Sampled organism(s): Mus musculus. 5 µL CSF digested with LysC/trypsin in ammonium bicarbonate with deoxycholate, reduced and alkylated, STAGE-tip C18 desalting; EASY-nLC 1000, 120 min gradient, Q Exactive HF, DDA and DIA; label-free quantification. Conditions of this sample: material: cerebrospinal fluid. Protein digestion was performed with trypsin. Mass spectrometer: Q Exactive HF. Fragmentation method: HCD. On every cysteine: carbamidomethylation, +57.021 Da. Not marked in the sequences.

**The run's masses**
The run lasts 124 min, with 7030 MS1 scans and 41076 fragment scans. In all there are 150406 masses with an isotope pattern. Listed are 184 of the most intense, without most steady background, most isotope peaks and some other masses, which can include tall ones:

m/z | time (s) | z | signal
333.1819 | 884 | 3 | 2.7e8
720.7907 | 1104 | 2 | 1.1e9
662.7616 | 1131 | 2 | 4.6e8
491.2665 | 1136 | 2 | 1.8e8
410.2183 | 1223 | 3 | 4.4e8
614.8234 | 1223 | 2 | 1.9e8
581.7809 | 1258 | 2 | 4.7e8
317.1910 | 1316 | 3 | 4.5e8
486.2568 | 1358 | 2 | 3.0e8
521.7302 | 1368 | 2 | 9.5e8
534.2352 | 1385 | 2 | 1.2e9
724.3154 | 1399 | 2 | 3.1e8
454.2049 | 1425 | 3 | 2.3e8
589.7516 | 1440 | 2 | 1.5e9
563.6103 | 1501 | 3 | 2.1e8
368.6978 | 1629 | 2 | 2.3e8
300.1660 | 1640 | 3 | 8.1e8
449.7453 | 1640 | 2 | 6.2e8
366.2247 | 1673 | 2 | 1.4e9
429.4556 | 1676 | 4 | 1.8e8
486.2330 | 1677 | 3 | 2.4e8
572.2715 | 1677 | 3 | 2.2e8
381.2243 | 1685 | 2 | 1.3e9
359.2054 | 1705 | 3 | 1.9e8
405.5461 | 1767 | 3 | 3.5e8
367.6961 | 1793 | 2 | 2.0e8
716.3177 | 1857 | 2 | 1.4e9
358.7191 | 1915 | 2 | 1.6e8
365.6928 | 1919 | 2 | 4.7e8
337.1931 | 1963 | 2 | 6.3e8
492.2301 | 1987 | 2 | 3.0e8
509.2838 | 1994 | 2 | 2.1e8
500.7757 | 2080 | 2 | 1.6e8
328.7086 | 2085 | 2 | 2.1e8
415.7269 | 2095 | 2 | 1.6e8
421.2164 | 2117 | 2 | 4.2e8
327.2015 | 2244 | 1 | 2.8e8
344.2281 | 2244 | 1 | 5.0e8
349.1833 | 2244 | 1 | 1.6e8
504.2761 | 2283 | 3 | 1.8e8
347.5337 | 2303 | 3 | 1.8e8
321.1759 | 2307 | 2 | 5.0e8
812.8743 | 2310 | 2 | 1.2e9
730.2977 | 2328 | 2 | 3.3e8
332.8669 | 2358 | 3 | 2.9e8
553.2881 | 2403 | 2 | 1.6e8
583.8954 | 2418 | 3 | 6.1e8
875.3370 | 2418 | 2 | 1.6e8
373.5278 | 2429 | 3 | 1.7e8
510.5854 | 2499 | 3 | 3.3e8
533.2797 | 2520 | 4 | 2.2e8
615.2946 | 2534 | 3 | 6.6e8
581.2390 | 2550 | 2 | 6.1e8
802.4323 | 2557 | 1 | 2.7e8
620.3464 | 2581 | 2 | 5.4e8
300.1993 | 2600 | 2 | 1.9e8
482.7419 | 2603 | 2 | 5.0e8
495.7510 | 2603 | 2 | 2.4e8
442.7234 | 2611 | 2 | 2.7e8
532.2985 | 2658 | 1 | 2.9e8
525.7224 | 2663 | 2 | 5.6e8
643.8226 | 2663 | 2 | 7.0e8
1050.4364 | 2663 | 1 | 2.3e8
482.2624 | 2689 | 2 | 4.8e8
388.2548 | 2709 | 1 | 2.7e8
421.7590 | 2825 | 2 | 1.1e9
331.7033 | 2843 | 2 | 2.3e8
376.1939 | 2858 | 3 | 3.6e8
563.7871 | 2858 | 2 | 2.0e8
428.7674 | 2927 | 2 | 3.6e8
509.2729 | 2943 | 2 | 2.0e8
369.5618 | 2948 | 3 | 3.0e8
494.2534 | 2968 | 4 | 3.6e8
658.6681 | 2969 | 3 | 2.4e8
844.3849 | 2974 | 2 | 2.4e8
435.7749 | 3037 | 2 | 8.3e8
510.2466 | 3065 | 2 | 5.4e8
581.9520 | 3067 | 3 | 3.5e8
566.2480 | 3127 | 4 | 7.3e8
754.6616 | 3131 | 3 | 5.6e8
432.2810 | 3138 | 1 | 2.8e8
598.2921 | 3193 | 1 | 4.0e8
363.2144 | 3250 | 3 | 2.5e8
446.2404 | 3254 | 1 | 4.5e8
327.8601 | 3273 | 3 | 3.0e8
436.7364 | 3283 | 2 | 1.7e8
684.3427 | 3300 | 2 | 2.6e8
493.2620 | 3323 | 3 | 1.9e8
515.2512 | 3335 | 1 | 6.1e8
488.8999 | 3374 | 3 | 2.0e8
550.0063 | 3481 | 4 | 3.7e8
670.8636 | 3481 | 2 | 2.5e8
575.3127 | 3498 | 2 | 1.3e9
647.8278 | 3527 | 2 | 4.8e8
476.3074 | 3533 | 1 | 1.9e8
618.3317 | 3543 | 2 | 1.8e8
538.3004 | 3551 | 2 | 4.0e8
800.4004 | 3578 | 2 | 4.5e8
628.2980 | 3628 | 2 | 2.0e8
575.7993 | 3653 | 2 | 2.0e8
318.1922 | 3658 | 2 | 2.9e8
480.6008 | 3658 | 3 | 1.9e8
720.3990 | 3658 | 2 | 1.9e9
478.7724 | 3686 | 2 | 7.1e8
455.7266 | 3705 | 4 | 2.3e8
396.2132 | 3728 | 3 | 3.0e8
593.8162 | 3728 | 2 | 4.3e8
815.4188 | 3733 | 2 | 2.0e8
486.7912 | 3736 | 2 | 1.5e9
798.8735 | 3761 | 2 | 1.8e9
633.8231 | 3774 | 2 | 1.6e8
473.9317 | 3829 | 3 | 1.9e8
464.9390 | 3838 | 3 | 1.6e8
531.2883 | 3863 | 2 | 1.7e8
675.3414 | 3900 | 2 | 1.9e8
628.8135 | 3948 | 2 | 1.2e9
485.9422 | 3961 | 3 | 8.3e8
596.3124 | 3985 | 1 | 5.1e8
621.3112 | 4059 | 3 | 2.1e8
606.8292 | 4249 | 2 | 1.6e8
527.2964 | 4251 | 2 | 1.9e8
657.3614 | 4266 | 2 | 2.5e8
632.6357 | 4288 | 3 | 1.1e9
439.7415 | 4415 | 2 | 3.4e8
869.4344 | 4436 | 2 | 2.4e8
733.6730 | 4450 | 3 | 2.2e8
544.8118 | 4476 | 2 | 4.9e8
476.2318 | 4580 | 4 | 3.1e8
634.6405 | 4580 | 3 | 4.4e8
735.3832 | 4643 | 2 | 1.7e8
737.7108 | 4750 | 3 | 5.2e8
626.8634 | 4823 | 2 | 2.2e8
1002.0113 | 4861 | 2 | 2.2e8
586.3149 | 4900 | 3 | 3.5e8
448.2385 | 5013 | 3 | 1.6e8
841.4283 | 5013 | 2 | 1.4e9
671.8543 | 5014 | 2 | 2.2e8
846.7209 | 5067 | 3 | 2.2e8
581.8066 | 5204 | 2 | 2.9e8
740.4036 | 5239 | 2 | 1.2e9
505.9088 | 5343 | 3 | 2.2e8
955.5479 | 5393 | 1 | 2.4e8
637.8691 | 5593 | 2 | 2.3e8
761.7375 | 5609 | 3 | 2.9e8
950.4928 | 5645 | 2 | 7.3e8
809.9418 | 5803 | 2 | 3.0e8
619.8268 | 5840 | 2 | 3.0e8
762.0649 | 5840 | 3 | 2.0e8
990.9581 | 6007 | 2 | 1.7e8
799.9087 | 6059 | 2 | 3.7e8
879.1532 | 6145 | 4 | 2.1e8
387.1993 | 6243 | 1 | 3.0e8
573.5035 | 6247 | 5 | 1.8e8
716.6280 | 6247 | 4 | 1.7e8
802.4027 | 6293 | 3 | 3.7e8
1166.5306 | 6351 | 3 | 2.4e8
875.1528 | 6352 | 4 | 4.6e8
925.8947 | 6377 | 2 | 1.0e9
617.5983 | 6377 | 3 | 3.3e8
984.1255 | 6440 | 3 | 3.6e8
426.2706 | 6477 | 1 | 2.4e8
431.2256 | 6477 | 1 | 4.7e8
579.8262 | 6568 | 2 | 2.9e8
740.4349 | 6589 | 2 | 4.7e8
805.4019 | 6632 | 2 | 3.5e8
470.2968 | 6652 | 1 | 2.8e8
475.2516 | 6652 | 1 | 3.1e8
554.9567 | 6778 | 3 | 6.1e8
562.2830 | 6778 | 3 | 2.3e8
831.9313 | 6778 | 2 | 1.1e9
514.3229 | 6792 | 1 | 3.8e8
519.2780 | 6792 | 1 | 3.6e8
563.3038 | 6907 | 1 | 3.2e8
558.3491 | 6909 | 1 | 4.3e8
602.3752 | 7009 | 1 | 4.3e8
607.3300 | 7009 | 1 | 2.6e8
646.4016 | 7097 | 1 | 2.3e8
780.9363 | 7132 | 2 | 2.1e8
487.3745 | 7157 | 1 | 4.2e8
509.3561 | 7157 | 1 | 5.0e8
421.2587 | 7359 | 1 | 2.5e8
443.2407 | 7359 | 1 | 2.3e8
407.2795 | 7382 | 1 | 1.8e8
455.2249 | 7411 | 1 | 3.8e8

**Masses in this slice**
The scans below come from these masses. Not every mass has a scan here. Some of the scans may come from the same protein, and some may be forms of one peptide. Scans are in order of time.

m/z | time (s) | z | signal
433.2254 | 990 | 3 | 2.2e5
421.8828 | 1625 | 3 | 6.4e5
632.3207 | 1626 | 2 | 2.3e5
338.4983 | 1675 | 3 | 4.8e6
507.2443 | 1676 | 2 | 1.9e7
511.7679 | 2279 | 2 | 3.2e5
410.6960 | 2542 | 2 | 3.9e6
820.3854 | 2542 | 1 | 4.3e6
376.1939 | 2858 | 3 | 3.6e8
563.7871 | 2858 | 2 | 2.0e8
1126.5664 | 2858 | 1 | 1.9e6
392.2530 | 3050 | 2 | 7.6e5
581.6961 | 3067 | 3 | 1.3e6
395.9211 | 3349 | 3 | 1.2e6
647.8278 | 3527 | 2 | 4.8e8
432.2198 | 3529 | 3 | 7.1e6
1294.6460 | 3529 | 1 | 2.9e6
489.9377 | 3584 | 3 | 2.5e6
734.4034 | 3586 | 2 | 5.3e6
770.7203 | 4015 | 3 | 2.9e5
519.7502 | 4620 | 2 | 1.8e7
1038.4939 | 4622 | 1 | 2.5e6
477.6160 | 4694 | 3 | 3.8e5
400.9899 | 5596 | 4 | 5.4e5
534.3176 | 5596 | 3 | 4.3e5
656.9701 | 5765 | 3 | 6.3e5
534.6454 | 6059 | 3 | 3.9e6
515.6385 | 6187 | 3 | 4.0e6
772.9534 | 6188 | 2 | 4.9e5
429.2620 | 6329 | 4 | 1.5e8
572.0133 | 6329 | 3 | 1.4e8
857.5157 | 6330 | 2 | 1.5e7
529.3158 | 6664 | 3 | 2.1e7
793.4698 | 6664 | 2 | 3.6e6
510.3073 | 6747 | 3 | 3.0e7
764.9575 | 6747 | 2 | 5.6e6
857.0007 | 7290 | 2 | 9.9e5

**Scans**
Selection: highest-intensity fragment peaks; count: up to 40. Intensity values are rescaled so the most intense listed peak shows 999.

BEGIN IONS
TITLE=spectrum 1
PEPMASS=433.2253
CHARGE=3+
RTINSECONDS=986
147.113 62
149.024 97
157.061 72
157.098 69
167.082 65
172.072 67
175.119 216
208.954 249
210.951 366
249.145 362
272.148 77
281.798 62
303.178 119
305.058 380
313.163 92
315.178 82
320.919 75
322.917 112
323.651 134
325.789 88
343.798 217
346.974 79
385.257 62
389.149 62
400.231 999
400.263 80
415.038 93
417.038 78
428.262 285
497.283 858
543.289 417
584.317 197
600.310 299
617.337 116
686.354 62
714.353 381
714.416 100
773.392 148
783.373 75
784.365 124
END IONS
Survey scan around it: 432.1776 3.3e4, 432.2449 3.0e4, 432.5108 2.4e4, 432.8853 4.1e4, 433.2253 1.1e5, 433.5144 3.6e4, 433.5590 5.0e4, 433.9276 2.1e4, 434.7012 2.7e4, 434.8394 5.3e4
Proposed peptide: RGTLDGNSPPQR
Posterior probability: 0.99
From: Hephaestin (Heph, Q9Z0Z4)
Identified fragments: int(GN) 172.072, y1 175.119, y4++ 249.145, b5++ 272.148, y2 303.178, b3 315.178, y3 400.231, b4 428.262, y4 497.283, b5 543.289, y5 584.317, b6 600.310, a7 686.354, b7 714.353, b8-H2O 783.373, b8-NH3 784.365

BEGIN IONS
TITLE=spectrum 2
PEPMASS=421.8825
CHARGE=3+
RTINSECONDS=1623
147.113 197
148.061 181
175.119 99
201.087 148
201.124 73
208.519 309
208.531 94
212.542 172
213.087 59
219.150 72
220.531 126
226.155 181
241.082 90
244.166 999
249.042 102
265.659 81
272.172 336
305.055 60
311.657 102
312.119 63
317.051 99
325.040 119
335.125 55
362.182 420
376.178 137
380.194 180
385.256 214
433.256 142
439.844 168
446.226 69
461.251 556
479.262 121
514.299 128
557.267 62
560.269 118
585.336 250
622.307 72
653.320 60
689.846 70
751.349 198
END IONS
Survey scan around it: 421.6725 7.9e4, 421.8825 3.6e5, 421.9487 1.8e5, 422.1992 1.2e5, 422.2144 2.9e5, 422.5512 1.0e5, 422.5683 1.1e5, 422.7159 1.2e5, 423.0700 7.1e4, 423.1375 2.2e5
Proposed peptide: ELHVPQNSDPK
Posterior probability: 0.99
From: Golgi-associated olfactory signaling regulator (Gfy, J3KML8)
Identified fragments: y1 147.113, y2-H2O 226.155, y2 244.166, b3-H2O 362.182, b3 380.194, y4 446.226, b4-H2O 461.251, b4 479.262, y5 560.269

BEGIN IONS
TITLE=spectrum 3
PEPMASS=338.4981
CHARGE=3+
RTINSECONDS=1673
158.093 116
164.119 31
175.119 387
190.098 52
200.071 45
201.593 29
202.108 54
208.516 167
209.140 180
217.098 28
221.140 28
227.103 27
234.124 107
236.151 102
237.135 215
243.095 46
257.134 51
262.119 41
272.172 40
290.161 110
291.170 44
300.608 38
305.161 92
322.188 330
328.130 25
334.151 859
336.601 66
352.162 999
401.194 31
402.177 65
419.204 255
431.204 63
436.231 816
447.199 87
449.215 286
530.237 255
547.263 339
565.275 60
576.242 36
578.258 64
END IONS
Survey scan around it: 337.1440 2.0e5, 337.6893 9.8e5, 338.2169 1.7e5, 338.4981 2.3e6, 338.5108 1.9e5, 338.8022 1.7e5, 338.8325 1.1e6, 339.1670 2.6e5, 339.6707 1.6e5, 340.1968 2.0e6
Proposed peptide: HVDPENFR
Posterior probability: 0.99
From: Hemoglobin subunit beta-1 (Hbb-b1, P02088) (or a close relative)
Identified fragments: y1-NH3 158.093, y1 175.119, a2 209.140, int(PE) 227.103, int(NF-CO) 234.124, b2 237.135, int(NF) 262.119, y2-NH3 305.161, y2 322.188, b3-H2O 334.151, b3 352.162, y3-NH3 419.204, b4-H2O 431.204, y3 436.231, b4 449.215, y4-H2O 547.263, y4 565.275, b5 578.258

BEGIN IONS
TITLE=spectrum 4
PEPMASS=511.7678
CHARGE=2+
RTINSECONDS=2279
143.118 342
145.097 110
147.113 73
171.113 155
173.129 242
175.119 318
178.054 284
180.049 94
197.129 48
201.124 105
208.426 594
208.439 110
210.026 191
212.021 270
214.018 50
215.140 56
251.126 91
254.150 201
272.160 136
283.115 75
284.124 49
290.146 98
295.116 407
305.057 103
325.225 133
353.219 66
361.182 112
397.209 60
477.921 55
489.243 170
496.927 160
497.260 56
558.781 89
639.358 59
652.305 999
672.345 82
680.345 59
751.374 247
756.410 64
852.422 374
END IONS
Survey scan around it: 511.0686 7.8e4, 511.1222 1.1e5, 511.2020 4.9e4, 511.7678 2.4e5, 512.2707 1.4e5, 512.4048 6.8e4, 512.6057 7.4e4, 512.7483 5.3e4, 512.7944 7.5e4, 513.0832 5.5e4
Proposed peptide: GLTVYQGER
Posterior probability: 0.99
From: Hephaestin (Heph, Q9Z0Z4)
Identified fragments: a2 143.118, b2 171.113, int(TV-CO) 173.129, y1 175.119, int(LT-H2O) 197.129, int(TV) 201.124, int(LT) 215.140, b3-H2O 254.150, b3 272.160, b4-H2O 353.219, y3 361.182, y4 489.243, y5 652.305, y6 751.374, y7 852.422

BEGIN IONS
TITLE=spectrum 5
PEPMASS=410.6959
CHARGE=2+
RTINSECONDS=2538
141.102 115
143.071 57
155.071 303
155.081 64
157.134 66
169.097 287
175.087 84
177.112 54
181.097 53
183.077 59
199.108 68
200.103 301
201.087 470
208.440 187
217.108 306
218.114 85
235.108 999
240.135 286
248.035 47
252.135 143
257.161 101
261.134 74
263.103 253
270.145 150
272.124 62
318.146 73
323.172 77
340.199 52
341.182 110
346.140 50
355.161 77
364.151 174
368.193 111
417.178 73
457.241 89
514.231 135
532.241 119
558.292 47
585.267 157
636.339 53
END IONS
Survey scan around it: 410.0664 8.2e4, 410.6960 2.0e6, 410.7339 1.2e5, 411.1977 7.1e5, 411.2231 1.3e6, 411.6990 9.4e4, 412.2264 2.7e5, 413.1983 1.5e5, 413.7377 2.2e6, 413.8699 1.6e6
Proposed peptide: DFTPAAQA
Posterior probability: 0.98
From: Hemoglobin subunit beta-1 (Hbb-b1, P02088) (or a close relative)
Identified fragments: int(PA-CO) 141.102, int(PA) 169.097, int(TP-H2O) 181.097, int(TP) 199.108, y2-H2O 200.103, y2-NH3 201.087, y2 218.114, a2 235.108, int(PAA) 240.135, int(TPA-H2O) 252.135, b2 263.103, int(TPA) 270.145, y3-NH3 272.124, int(TPAA) 341.182, b3-H2O 346.140, b3 364.151, int(PAAQ) 368.193, y5 457.241, b5-H2O 514.231, b5 532.241, y6 558.292, b6-H2O 585.267

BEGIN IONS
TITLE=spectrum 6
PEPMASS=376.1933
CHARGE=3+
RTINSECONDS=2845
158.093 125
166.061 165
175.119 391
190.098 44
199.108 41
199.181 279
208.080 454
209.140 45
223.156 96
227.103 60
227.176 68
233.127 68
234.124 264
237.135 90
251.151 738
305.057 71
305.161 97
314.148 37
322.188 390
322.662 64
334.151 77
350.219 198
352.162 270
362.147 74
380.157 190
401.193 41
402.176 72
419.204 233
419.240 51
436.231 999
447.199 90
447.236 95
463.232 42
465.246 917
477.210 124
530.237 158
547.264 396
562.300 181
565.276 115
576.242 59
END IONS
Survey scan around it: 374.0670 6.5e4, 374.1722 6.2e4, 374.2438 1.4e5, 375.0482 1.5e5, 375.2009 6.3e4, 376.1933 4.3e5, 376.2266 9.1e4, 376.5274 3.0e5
Relative to scan 3, the neutral mass is about 113.09 Da heavier. Shared peaks include that scan's y1, y2, y3 and y4. Shifted by that mass: that scan's b2 to 350.219 (b3 here), b3 to 465.246 (b4 here), b4 to 562.300 (b5 here).
Proposed peptide: LHVDPENFR
Posterior probability: 0.99
From: Hemoglobin subunit beta-1 (Hbb-b1, P02088) (or a close relative)
Identified fragments: y1-NH3 158.093, y1 175.119, int(PE-CO) 199.108, int(HV-CO) 209.140, a2 223.156, int(PE) 227.103, b4++ 233.127, int(HV) 237.135, b2 251.151, y2-NH3 305.161, y2 322.188, y5-H2O++ 322.662, b3 350.219, int(HVD) 352.162, y3-NH3 419.204, y3 436.231, b4-H2O 447.236, b4 465.246, y4-H2O 547.264, b5 562.300, y4 565.276

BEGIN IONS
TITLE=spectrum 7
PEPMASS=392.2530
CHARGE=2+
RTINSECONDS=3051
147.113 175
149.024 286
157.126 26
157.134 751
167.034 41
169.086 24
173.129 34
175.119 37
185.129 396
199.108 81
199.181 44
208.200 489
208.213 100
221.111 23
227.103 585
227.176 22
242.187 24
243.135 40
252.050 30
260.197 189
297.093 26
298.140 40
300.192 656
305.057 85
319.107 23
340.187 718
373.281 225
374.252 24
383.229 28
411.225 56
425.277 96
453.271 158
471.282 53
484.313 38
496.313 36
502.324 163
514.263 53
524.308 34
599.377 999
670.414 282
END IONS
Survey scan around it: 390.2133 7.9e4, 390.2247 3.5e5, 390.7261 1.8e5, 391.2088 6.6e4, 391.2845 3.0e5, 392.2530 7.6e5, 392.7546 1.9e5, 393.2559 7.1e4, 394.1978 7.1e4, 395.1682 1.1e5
Proposed peptide: IAPEILK
Posterior probability: 0.98
From: Bisphosphoglycerate mutase (Bpgm, P15327) (or a close relative)
Identified fragments: y1 147.113, a2 157.134, b2 185.129, int(PE-CO) 199.108, int(IL-CO) 199.181, int(PE) 227.103, int(IL) 227.176, y2-H2O 242.187, int(EI) 243.135, y2 260.197, int(APE) 298.140, y5++ 300.192, int(PEI) 340.187, y3 373.281, a4 383.229, b4 411.225, int(PEIL) 453.271, y4-H2O 484.313, a5 496.313, y4 502.324, b5 524.308, y5 599.377, y6 670.414

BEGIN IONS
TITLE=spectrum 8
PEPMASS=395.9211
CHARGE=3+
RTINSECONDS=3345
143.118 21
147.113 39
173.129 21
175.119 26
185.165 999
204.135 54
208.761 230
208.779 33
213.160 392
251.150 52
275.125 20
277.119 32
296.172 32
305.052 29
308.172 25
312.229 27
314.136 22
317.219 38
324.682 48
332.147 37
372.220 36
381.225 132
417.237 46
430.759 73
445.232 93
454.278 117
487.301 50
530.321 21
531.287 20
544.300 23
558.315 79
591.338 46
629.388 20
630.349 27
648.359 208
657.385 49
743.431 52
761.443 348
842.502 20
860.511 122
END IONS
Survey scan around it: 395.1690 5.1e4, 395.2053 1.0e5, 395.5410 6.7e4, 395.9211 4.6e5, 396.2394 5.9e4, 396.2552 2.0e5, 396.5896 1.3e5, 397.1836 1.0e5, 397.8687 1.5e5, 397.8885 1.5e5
Proposed peptide: IVIVLGHHLGK
Posterior probability: 0.99
From: Hemoglobin subunit beta-1 (Hbb-b1, P02088) (or a close relative)
Identified fragments: y1 147.113, a2 185.165, y2 204.135, b2 213.160, int(HL) 251.150, int(HH) 275.125, y5++ 296.172, int(LGH) 308.172, int(VIV) 312.229, y3 317.219, y6++ 324.682, int(GHH) 332.147, y7++ 381.225, y8++ 430.759, int(LGHH) 445.232, y4 454.278, y9++ 487.301, y5 591.338, y6 648.359, y7 761.443, y8 860.511

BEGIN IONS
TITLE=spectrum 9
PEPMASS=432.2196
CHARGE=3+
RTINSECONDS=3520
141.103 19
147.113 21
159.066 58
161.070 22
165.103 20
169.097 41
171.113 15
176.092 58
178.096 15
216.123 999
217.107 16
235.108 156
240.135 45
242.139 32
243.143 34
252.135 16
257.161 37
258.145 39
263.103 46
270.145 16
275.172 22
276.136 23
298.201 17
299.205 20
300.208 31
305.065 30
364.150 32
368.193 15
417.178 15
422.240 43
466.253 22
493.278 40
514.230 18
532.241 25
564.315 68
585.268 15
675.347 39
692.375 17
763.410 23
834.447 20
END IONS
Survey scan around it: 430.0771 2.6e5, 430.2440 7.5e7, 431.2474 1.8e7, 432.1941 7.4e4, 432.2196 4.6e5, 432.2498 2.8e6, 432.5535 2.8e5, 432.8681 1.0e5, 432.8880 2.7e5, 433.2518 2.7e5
Compared with scan 5, this peptide measures about 474.26 Da heavier. Recurring here: that scan's b2, b3 and b5. Moved by the same mass: that scan's y2 to 692.375 (y6 here).
Proposed peptide: DFTPAAQAAFQK
Posterior probability: 0.99
From: Hemoglobin subunit beta-1 (Hbb-b1, P02088) (or a close relative)
Identified fragments: y1 147.113, a2 235.108, int(PAA) 240.135, int(TPA-H2O) 252.135, y2-H2O 257.161, y2-NH3 258.145, b2 263.103, int(TPA) 270.145, y2 275.172, b3 364.150, int(PAAQ) 368.193, y3 422.240, y9++ 466.253, y4 493.278, b5-H2O 514.230, b5 532.241, y5 564.315, b6-H2O 585.268, y6-NH3 675.347, y6 692.375, y7 763.410, y8 834.447

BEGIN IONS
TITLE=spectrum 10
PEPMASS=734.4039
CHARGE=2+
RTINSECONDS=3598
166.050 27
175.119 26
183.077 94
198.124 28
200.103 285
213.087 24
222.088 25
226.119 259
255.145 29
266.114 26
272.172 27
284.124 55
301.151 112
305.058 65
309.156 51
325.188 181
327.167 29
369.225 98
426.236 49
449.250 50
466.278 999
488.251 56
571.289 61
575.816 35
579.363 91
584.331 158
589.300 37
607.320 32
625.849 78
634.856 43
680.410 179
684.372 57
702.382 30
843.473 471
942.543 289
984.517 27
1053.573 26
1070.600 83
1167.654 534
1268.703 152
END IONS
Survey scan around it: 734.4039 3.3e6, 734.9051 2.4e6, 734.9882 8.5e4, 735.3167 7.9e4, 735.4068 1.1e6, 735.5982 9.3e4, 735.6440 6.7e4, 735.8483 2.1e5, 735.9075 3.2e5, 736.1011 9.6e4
Proposed peptide: AQTPQVYTIPPPR
Posterior probability: 0.99
From: Ig gamma-3 chain C region (P03987)
Identified fragments: y1 175.119, b2-NH3 183.077, int(PQ-CO) 198.124, b2 200.103, int(PQ) 226.119, y2-NH3 255.145, y2 272.172, b3-NH3 284.124, b3 301.151, int(QTP-H2O) 309.156, int(PQV) 325.188, int(QTP) 327.167, y3 369.225, int(TPQV) 426.236, y4-NH3 449.250, y4 466.278, int(PQVY) 488.251, y10-NH3++ 575.816, y5 579.363, y10++ 584.331, int(PQVYT) 589.300, b6-H2O 607.320, y11-H2O++ 625.849, y11++ 634.856, y6 680.410, int(PQVYTI) 702.382, y7 843.473, y8 942.543, b9-H2O 984.517, y9-NH3 1053.573, y9 1070.600, y10 1167.654, y11 1268.703

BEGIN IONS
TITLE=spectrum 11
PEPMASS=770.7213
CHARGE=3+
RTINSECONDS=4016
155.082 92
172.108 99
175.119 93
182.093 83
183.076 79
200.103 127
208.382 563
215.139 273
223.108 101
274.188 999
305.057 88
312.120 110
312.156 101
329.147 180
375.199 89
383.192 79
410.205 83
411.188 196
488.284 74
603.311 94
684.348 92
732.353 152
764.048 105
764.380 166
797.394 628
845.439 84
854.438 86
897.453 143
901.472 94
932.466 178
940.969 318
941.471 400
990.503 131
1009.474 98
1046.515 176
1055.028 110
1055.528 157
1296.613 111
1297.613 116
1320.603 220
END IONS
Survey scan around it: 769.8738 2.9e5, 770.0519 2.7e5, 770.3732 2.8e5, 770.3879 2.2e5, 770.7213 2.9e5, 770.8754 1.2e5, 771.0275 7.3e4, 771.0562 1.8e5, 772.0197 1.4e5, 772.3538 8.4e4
Proposed peptide: no confident match
Some peaks fit a peptide that may have been co-isolated: ELSYNSLEDLNNK (2+), giving y3 375.199, y4 488.284, y5 603.311, y6 732.353, y7 845.439, y8 932.466, y9 1046.515, y11 1296.613

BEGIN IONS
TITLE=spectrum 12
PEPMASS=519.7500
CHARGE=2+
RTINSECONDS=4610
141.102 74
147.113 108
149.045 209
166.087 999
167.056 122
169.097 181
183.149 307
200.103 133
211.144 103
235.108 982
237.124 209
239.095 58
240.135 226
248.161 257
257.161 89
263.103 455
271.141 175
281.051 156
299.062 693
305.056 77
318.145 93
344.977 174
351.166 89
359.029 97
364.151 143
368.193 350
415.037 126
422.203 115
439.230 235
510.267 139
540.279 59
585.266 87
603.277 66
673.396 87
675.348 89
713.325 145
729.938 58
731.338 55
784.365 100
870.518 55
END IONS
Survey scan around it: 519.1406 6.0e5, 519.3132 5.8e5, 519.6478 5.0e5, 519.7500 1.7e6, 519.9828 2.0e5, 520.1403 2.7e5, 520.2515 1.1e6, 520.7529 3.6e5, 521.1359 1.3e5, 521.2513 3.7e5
Compared with scan 5, this peptide measures about 218.11 Da heavier. Recurring here: that scan's b2 and b3. Shifted by that mass: scan 5's y5 to 675.348 (y7 here).
Proposed peptide: DFTPAAQAAF
Posterior probability: 0.99
From: Hemoglobin subunit beta-1 (Hbb-b1, P02088) (or a close relative)
Identified fragments: int(PA-CO) 141.102, y1 166.087, int(PA) 169.097, int(AQ) 200.103, a2 235.108, y2 237.124, int(PAA) 240.135, b2 263.103, int(AAQ) 271.141, b3 364.151, int(PAAQ) 368.193, int(PAAQA) 439.230, int(PAAQAA) 510.267, b6-H2O 585.266, b6 603.277, y7 675.348, b7-H2O 713.325, b7 731.338, b8-H2O 784.365

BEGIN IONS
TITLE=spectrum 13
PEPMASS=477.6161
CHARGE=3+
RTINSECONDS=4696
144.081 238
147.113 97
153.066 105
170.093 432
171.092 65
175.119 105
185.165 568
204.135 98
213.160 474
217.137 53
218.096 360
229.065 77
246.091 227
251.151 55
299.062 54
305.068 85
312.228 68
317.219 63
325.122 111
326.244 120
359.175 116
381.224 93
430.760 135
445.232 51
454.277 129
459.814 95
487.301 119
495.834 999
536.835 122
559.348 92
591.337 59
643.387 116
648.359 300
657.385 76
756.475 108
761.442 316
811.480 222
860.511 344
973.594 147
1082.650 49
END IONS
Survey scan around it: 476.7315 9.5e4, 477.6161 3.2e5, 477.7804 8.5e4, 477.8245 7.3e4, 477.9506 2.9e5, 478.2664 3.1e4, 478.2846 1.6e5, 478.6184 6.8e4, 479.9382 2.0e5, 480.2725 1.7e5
Compared with scan 8, this peptide measures about 245.09 Da heavier. The peaks in common include scan 8's y4, y5, y6, y7, y7++, y8, y8++ and y9++.
Proposed peptide: NMIVIVLGHHLGK
Posterior probability: 0.99
From: Hemoglobin subunit beta-1 (Hbb-b1, P02088) (or a close relative)
Identified fragments: y1 147.113, y2 204.135, a2 218.096, b2-NH3 229.065, b2 246.091, int(VIV) 312.228, y3 317.219, int(IVI) 326.244, b3 359.175, y7++ 381.224, y8++ 430.760, int(LGHH) 445.232, y4 454.277, y9++ 487.301, y10++ 536.835, y5 591.337, y6 648.359, y7 761.442, y8 860.511, y9 973.594

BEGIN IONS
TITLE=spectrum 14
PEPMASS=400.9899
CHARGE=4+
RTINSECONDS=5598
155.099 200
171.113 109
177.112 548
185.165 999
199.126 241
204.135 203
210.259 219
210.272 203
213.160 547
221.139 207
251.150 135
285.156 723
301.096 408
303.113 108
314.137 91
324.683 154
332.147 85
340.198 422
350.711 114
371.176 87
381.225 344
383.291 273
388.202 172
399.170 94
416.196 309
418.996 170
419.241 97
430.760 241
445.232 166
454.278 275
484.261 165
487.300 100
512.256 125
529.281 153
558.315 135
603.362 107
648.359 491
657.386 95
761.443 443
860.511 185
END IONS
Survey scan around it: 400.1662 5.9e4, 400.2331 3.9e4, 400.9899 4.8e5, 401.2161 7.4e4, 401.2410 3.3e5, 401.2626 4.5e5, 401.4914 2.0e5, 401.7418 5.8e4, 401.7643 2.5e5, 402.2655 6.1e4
Relative to scan 13, this peptide measures about 170.10 Da heavier. Recurring here: that scan's y2, y4, y6, y7, y7++, y8, y8++ and y9++. Shifted by that mass: that scan's b2 to 416.196 (b4 here), b3 to 529.281 (b5 here).
Proposed peptide: LGNMIVIVLGHHLGK
Posterior probability: 0.99
From: Hemoglobin subunit beta-1 (Hbb-b1, P02088) (or a close relative)
Identified fragments: b2 171.113, y2 204.135, b3 285.156, int(GNM) 303.113, y6++ 324.683, int(GHH) 332.147, y7++ 381.225, a4 388.202, b4-NH3 399.170, b4 416.196, y8++ 430.760, int(LGHH) 445.232, y4 454.278, y9++ 487.300, b5-NH3 512.256, b5 529.281, y6 648.359, y7 761.443, y8 860.511

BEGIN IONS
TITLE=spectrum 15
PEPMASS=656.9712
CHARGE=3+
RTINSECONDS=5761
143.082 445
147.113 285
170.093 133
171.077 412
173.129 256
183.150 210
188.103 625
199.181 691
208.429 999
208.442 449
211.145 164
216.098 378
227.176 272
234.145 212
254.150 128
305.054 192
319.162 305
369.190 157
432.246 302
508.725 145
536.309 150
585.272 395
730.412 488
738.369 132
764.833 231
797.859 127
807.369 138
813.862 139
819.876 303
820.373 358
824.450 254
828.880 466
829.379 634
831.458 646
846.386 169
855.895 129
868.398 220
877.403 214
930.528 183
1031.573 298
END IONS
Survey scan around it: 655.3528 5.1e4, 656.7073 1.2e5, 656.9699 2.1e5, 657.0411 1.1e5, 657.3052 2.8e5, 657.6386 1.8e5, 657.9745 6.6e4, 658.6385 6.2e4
Proposed peptide: NTPPILDSDGTYFLYSK plus a calcium ion in place of two protons (+37.947 Da), site not determined
Posterior probability: 0.40
From: Ig gamma-3 chain C region (P03987), if the peptide is right
Identified fragments: y1 147.113, a2 188.103, b2 216.098, y2 234.145, y15+++ 585.272, y14-H2O++ 819.876, y14-NH3++ 820.373, y14++ 828.880, y14++ isotope 829.379, y15-H2O++ 868.398, y15++ 877.403

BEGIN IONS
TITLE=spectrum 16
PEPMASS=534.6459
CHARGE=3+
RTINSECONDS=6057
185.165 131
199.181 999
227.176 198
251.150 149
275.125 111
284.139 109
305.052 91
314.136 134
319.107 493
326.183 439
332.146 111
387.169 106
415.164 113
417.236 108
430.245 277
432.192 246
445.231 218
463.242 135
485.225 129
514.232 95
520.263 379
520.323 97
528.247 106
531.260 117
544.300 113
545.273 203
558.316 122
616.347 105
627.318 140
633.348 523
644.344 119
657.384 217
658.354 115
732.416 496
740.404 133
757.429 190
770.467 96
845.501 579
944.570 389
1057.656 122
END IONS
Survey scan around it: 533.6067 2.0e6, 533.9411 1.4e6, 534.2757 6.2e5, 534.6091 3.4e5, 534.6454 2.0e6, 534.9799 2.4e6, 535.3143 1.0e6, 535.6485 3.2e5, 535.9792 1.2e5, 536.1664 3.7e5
Proposed peptide: LLGNM(+15.99)IVIVLGHHLG
Posterior probability: 0.99
From: Hemoglobin subunit beta-1 (Hbb-b1, P02088) (or a close relative)
Identified fragments: a2 199.181, b2 227.176, int(HL) 251.150, int(HH) 275.125, int(GNM(+15.99)) 319.107, y3 326.183, int(GHH) 332.146, int(LGNM(+15.99)) 432.192, y4-H2O 445.231, y4 463.242, y5 520.263, b5-NH3 528.247, b5 545.273, y6 633.348, b6 658.354, y7 732.416, b7-NH3 740.404, b7 757.429, y8 845.501, y9 944.570, y10 1057.656

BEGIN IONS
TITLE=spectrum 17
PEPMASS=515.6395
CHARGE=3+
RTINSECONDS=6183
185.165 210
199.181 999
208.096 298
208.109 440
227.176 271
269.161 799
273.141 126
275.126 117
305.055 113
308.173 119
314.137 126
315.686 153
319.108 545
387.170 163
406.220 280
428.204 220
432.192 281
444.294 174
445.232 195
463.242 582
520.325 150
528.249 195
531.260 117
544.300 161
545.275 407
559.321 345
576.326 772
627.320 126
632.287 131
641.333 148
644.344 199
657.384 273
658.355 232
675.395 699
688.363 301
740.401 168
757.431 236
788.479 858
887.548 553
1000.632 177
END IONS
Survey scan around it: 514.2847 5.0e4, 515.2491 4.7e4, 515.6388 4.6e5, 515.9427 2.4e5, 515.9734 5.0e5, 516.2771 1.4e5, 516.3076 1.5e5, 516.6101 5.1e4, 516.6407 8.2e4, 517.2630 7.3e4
Relative to scan 16, this peptide measures about 57.02 Da lighter. The peaks in common include that scan's b2, b5, b6 and b7. Shifted by that mass: scan 16's y3 to 269.161 (y2 here), y4 to 406.220 (y3 here), y5 to 463.242 (y4 here), y6 to 576.326 (y5 here), y7 to 675.395 (y6 here).
Proposed peptide: LLGNM(+15.99)IVIVLGHHL
Posterior probability: 0.99
From: Hemoglobin subunit beta-1 (Hbb-b1, P02088) (or a close relative)
Identified fragments: a2 199.181, b2 227.176, y2 269.161, int(HH) 275.126, int(LGH) 308.173, int(GNM(+15.99)) 319.108, y3 406.220, int(LGNM(+15.99)) 432.192, y4-H2O 445.232, y4 463.242, b5-NH3 528.249, b5 545.275, y5 576.326, b6-NH3 641.333, b6 658.355, y6 675.395, b7-NH3 740.401, b7 757.431, y7 788.479, y8 887.548, y9 1000.632

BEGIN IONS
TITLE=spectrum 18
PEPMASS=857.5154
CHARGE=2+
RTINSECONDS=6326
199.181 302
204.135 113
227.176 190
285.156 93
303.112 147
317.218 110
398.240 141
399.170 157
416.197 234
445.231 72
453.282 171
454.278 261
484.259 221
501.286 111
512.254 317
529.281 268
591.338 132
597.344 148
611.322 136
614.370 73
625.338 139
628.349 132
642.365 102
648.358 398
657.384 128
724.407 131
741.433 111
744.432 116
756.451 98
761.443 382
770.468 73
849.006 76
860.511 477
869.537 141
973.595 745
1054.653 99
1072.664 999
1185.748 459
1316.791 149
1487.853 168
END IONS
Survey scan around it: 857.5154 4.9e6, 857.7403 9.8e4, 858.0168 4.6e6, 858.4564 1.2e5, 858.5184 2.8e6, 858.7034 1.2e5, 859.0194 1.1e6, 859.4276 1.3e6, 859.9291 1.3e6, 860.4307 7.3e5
Compared with scan 14, the neutral mass is about 113.09 Da heavier. Shared peaks include that scan's y2, y4, y6, y7 and y8. Shifted by that mass: that scan's b3 to 398.240 (b4 here), b4 to 529.281 (b5 here), b5 to 642.365 (b6 here).
Proposed peptide: LLGNMIVIVLGHHLGK
Posterior probability: 0.99
From: Hemoglobin subunit beta-1 (Hbb-b1, P02088) (or a close relative)
Identified fragments: a2 199.181, y2 204.135, b2 227.176, int(LGN) 285.156, int(GNM) 303.112, y3 317.218, b4 398.240, int(LGNM) 416.197, int(LGHH) 445.231, y4 454.278, a5 501.286, b5-NH3 512.254, b5 529.281, y5 591.338, a6 614.370, b6-NH3 625.338, b6 642.365, y6 648.358, b7-NH3 724.407, b7 741.433, y14++ 744.432, y7 761.443, precursor-NH3++ 849.006, y8 860.511, y9 973.595, y10 1072.664, y11 1185.748, y12 1316.791, y14 1487.853

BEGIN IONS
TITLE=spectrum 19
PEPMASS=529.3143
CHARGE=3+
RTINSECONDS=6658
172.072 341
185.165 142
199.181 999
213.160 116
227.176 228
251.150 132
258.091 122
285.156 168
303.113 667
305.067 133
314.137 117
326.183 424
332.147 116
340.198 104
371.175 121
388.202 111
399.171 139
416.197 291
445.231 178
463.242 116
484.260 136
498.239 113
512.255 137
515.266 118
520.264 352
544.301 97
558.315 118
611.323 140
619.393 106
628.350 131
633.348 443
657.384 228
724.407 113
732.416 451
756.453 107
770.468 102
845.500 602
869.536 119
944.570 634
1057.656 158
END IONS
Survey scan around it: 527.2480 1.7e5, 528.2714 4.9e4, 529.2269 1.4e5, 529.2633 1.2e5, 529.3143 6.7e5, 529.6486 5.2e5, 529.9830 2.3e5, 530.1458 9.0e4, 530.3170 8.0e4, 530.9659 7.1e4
Against scan 16, this peptide measures about 15.99 Da lighter. Shared peaks include that scan's y3, y4, y5, y6, y7, y8, y9 and y10.
Proposed peptide: LLGNMIVIVLGHHLG
Posterior probability: 0.99
From: Hemoglobin subunit beta-1 (Hbb-b1, P02088) (or a close relative)
Identified fragments: int(GN) 172.072, int(IV-CO) 185.165, a2 199.181, int(IV) 213.160, b2 227.176, int(HL) 251.150, int(LGN) 285.156, int(GNM) 303.113, y3 326.183, int(GHH) 332.147, int(LGNM) 416.197, y4-H2O 445.231, y4 463.242, b5-NH3 512.255, y5 520.264, y6 633.348, b7-NH3 724.407, y7 732.416, y8 845.500, y9 944.570, y10 1057.656

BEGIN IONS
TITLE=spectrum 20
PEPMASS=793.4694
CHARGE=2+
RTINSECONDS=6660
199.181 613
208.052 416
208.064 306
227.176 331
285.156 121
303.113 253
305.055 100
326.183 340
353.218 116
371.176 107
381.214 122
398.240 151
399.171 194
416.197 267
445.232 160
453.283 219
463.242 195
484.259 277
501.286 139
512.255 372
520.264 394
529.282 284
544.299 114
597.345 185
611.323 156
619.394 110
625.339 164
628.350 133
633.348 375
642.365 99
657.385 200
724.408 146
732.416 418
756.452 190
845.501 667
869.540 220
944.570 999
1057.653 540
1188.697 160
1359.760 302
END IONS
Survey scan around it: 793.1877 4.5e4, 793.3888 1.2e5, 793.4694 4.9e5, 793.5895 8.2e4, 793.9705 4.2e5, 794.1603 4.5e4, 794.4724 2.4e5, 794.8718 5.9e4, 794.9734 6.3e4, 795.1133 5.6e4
The same neutral mass as scan 19, in a different charge state and at about the same time. The peaks in common include scan 19's y3, y4, y5, y6, y7, y8, y9 and y10.
Proposed peptide: LLGNMIVIVLGHHLG
Posterior probability: 0.99
From: Hemoglobin subunit beta-1 (Hbb-b1, P02088) (or a close relative)
Identified fragments: a2 199.181, b2 227.176, int(LGN) 285.156, int(GNM) 303.113, y3 326.183, b4-NH3 381.214, b4 398.240, int(LGNM) 416.197, y4-H2O 445.232, y4 463.242, a5 501.286, b5-NH3 512.255, y5 520.264, b5 529.282, b6-NH3 625.339, y6 633.348, b6 642.365, b7-NH3 724.408, y7 732.416, y8 845.501, y9 944.570, y10 1057.653, y11 1188.697, y13 1359.760

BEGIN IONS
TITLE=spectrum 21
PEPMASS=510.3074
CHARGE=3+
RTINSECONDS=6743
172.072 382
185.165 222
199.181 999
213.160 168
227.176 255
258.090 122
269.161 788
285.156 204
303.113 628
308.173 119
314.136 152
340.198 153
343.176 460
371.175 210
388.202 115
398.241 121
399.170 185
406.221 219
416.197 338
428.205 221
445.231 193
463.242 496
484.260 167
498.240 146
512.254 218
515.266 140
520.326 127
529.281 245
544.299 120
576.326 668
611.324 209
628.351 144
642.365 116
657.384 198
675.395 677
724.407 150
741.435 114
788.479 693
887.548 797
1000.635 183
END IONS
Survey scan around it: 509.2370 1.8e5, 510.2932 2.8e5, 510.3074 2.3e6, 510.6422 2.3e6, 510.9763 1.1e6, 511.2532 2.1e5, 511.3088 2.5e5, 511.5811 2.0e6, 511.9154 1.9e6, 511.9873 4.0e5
Compared with scan 17, the neutral mass is about 16.00 Da lighter. Shared peaks include that scan's y2, y3, y4, y5, y6, y7, y8 and y9. Moved by the same mass: that scan's b5 to 529.281, b6 to 642.365, b7 to 741.435.
Proposed peptide: LLGNMIVIVLGHHL
Posterior probability: 0.99
From: Hemoglobin subunit beta-1 (Hbb-b1, P02088) (or a close relative)
Identified fragments: int(GN) 172.072, int(IV-CO) 185.165, a2 199.181, int(IV) 213.160, b2 227.176, y2 269.161, int(LGN) 285.156, int(GNM) 303.113, int(LGH) 308.173, b4 398.241, y3 406.221, int(LGNM) 416.197, y4-H2O 445.231, y4 463.242, b5-NH3 512.254, b5 529.281, y5 576.326, b6 642.365, y6 675.395, b7-NH3 724.407, b7 741.435, y7 788.479, y8 887.548, y9 1000.635

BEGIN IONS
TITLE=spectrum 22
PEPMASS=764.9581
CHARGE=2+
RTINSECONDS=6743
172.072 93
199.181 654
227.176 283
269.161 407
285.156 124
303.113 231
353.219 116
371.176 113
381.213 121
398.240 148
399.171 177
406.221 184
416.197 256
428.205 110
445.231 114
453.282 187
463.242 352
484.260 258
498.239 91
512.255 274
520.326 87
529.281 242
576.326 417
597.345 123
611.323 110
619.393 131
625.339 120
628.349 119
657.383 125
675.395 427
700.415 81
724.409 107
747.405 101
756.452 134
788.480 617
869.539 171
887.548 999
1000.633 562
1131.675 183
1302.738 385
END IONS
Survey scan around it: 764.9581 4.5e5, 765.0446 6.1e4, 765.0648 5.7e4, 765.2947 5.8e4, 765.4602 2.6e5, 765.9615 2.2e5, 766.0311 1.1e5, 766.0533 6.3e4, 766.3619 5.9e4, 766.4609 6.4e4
Same neutral mass as scan 21, at another charge and at about the same time. Recurring here: that scan's y2, y3, y4, y5, y6, y7, y8 and y9.
Proposed peptide: LLGNMIVIVLGHHL
Posterior probability: 0.99
From: Hemoglobin subunit beta-1 (Hbb-b1, P02088) (or a close relative)
Identified fragments: int(GN) 172.072, a2 199.181, b2 227.176, y2 269.161, int(LGN) 285.156, int(GNM) 303.113, b4-NH3 381.213, b4 398.240, y3 406.221, int(LGNM) 416.197, y4-H2O 445.231, y4 463.242, b5-NH3 512.255, b5 529.281, y5 576.326, b6-NH3 625.339, y6 675.395, b7-NH3 724.409, y7 788.480, y8 887.548, y9 1000.633, y10 1131.675, y12 1302.738

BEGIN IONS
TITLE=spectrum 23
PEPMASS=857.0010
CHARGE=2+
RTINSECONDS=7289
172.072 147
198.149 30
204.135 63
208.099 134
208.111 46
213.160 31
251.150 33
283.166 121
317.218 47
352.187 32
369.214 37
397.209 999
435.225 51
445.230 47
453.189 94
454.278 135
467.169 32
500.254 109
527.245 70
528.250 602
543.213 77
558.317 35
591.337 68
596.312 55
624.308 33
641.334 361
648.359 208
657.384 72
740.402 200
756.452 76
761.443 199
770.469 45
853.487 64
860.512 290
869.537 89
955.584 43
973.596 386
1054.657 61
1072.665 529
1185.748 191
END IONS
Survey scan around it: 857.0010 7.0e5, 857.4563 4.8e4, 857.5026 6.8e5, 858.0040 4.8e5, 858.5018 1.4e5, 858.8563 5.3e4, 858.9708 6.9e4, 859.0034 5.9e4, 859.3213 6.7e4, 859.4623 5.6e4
Compared with scan 18, the neutral mass is about 1.03 Da lighter. Shared peaks include scan 18's y4, y5, y6, y7, y8, y9, y10 and y11. Shifted by that mass: scan 18's b5 to 528.250, b6 to 641.334, b7 to 740.402.
Proposed peptide: LLGN(-17.03)M(+15.99)IVIVLGHHLGK
Posterior probability: 0.70
From: Hemoglobin subunit beta-1 (Hbb-b1, P02088) (or a close relative), if the peptide is right
Identified fragments: y2 204.135, int(IV) 213.160, int(HL) 251.150, y3 317.218, int(LGHH) 445.230, y4 454.278, a5 500.254, b5 528.250, y5 591.337, b6-NH3 624.308, b6 641.334, y6 648.359, b7 740.402, y7 761.443, b8 853.487, y8 860.512, y9 973.596, y10 1072.665, y11 1185.748

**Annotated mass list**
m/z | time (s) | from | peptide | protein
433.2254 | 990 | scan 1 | RGTLDGNSPPQR | Heph
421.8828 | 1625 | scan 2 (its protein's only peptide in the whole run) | ELHVPQNSDPK | Gfy (rests on one peptide)
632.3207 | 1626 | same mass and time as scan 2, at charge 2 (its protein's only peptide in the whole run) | ELHVPQNSDPK | Gfy (rests on one peptide)
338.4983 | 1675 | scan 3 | HVDPENFR | Hbb-b1 (or a close relative)
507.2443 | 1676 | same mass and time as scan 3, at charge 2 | HVDPENFR | Hbb-b1 (or a close relative)
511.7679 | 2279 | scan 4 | GLTVYQGER | Heph
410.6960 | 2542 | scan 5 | DFTPAAQA | Hbb-b1 (or a close relative)
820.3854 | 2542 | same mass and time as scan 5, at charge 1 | DFTPAAQA | Hbb-b1 (or a close relative)
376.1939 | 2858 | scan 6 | LHVDPENFR | Hbb-b1 (or a close relative)
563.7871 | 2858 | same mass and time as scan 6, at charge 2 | LHVDPENFR | Hbb-b1 (or a close relative)
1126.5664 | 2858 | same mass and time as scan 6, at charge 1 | LHVDPENFR | Hbb-b1 (or a close relative)
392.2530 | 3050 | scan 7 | IAPEILK | Bpgm (or a close relative)
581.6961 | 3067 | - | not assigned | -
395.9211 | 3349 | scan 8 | IVIVLGHHLGK | Hbb-b1 (or a close relative)
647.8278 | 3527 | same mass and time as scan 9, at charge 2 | DFTPAAQAAFQK | Hbb-b1 (or a close relative)
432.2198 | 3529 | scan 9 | DFTPAAQAAFQK | Hbb-b1 (or a close relative)
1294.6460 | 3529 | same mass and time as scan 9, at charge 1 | DFTPAAQAAFQK | Hbb-b1 (or a close relative)
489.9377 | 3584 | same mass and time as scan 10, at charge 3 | AQTPQVYTIPPPR | Ig gamma-3 chain C region (P03987)
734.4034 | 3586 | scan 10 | AQTPQVYTIPPPR | Ig gamma-3 chain C region (P03987)
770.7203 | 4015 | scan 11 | not assigned | -
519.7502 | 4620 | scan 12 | DFTPAAQAAF | Hbb-b1 (or a close relative)
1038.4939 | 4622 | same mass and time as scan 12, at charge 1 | DFTPAAQAAF | Hbb-b1 (or a close relative)
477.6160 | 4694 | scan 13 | NMIVIVLGHHLGK | Hbb-b1 (or a close relative)
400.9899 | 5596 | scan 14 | LGNMIVIVLGHHLGK | Hbb-b1 (or a close relative)
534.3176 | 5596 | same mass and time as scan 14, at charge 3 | LGNMIVIVLGHHLGK | Hbb-b1 (or a close relative)
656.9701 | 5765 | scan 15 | NTPPILDSDGTYFLYSK plus a calcium ion in place of two protons (+37.947 Da), site not determined (only a guess) | Ig gamma-3 chain C region (P03987), if the peptide is right
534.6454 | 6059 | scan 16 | LLGNM(+15.99)IVIVLGHHLG | Hbb-b1 (or a close relative)
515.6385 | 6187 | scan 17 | LLGNM(+15.99)IVIVLGHHL | Hbb-b1 (or a close relative)
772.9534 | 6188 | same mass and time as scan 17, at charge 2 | LLGNM(+15.99)IVIVLGHHL | Hbb-b1 (or a close relative)
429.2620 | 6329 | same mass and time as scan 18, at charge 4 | LLGNMIVIVLGHHLGK | Hbb-b1 (or a close relative)
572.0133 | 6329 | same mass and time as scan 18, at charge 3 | LLGNMIVIVLGHHLGK | Hbb-b1 (or a close relative)
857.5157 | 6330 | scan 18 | LLGNMIVIVLGHHLGK | Hbb-b1 (or a close relative)
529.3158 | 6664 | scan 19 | LLGNMIVIVLGHHLG | Hbb-b1 (or a close relative)
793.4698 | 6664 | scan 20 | LLGNMIVIVLGHHLG | Hbb-b1 (or a close relative)
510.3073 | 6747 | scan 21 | LLGNMIVIVLGHHL | Hbb-b1 (or a close relative)
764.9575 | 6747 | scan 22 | LLGNMIVIVLGHHL | Hbb-b1 (or a close relative)
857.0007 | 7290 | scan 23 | LLGN(-17.03)M(+15.99)IVIVLGHHLGK (uncertain) | Hbb-b1 (or a close relative), if the peptide is right

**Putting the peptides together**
- Scans 1 and 4: 2 peptides of Hephaestin (Heph, Q9Z0Z4). These scans cover residues 208-219 and 976-984 of its 1157 residues.
- Scans 3, 5, 6, 8, 9, 12, 13, 14, 16, 17, 18, 19, 20, 21 and 22: 11 peptides of Hemoglobin subunit beta-1 (Hbb-b1, P02088). These scans cover residues 97-133 of its 147 residues. 6 of the peptides could also come from a close relative. Scan 23 may belong here too.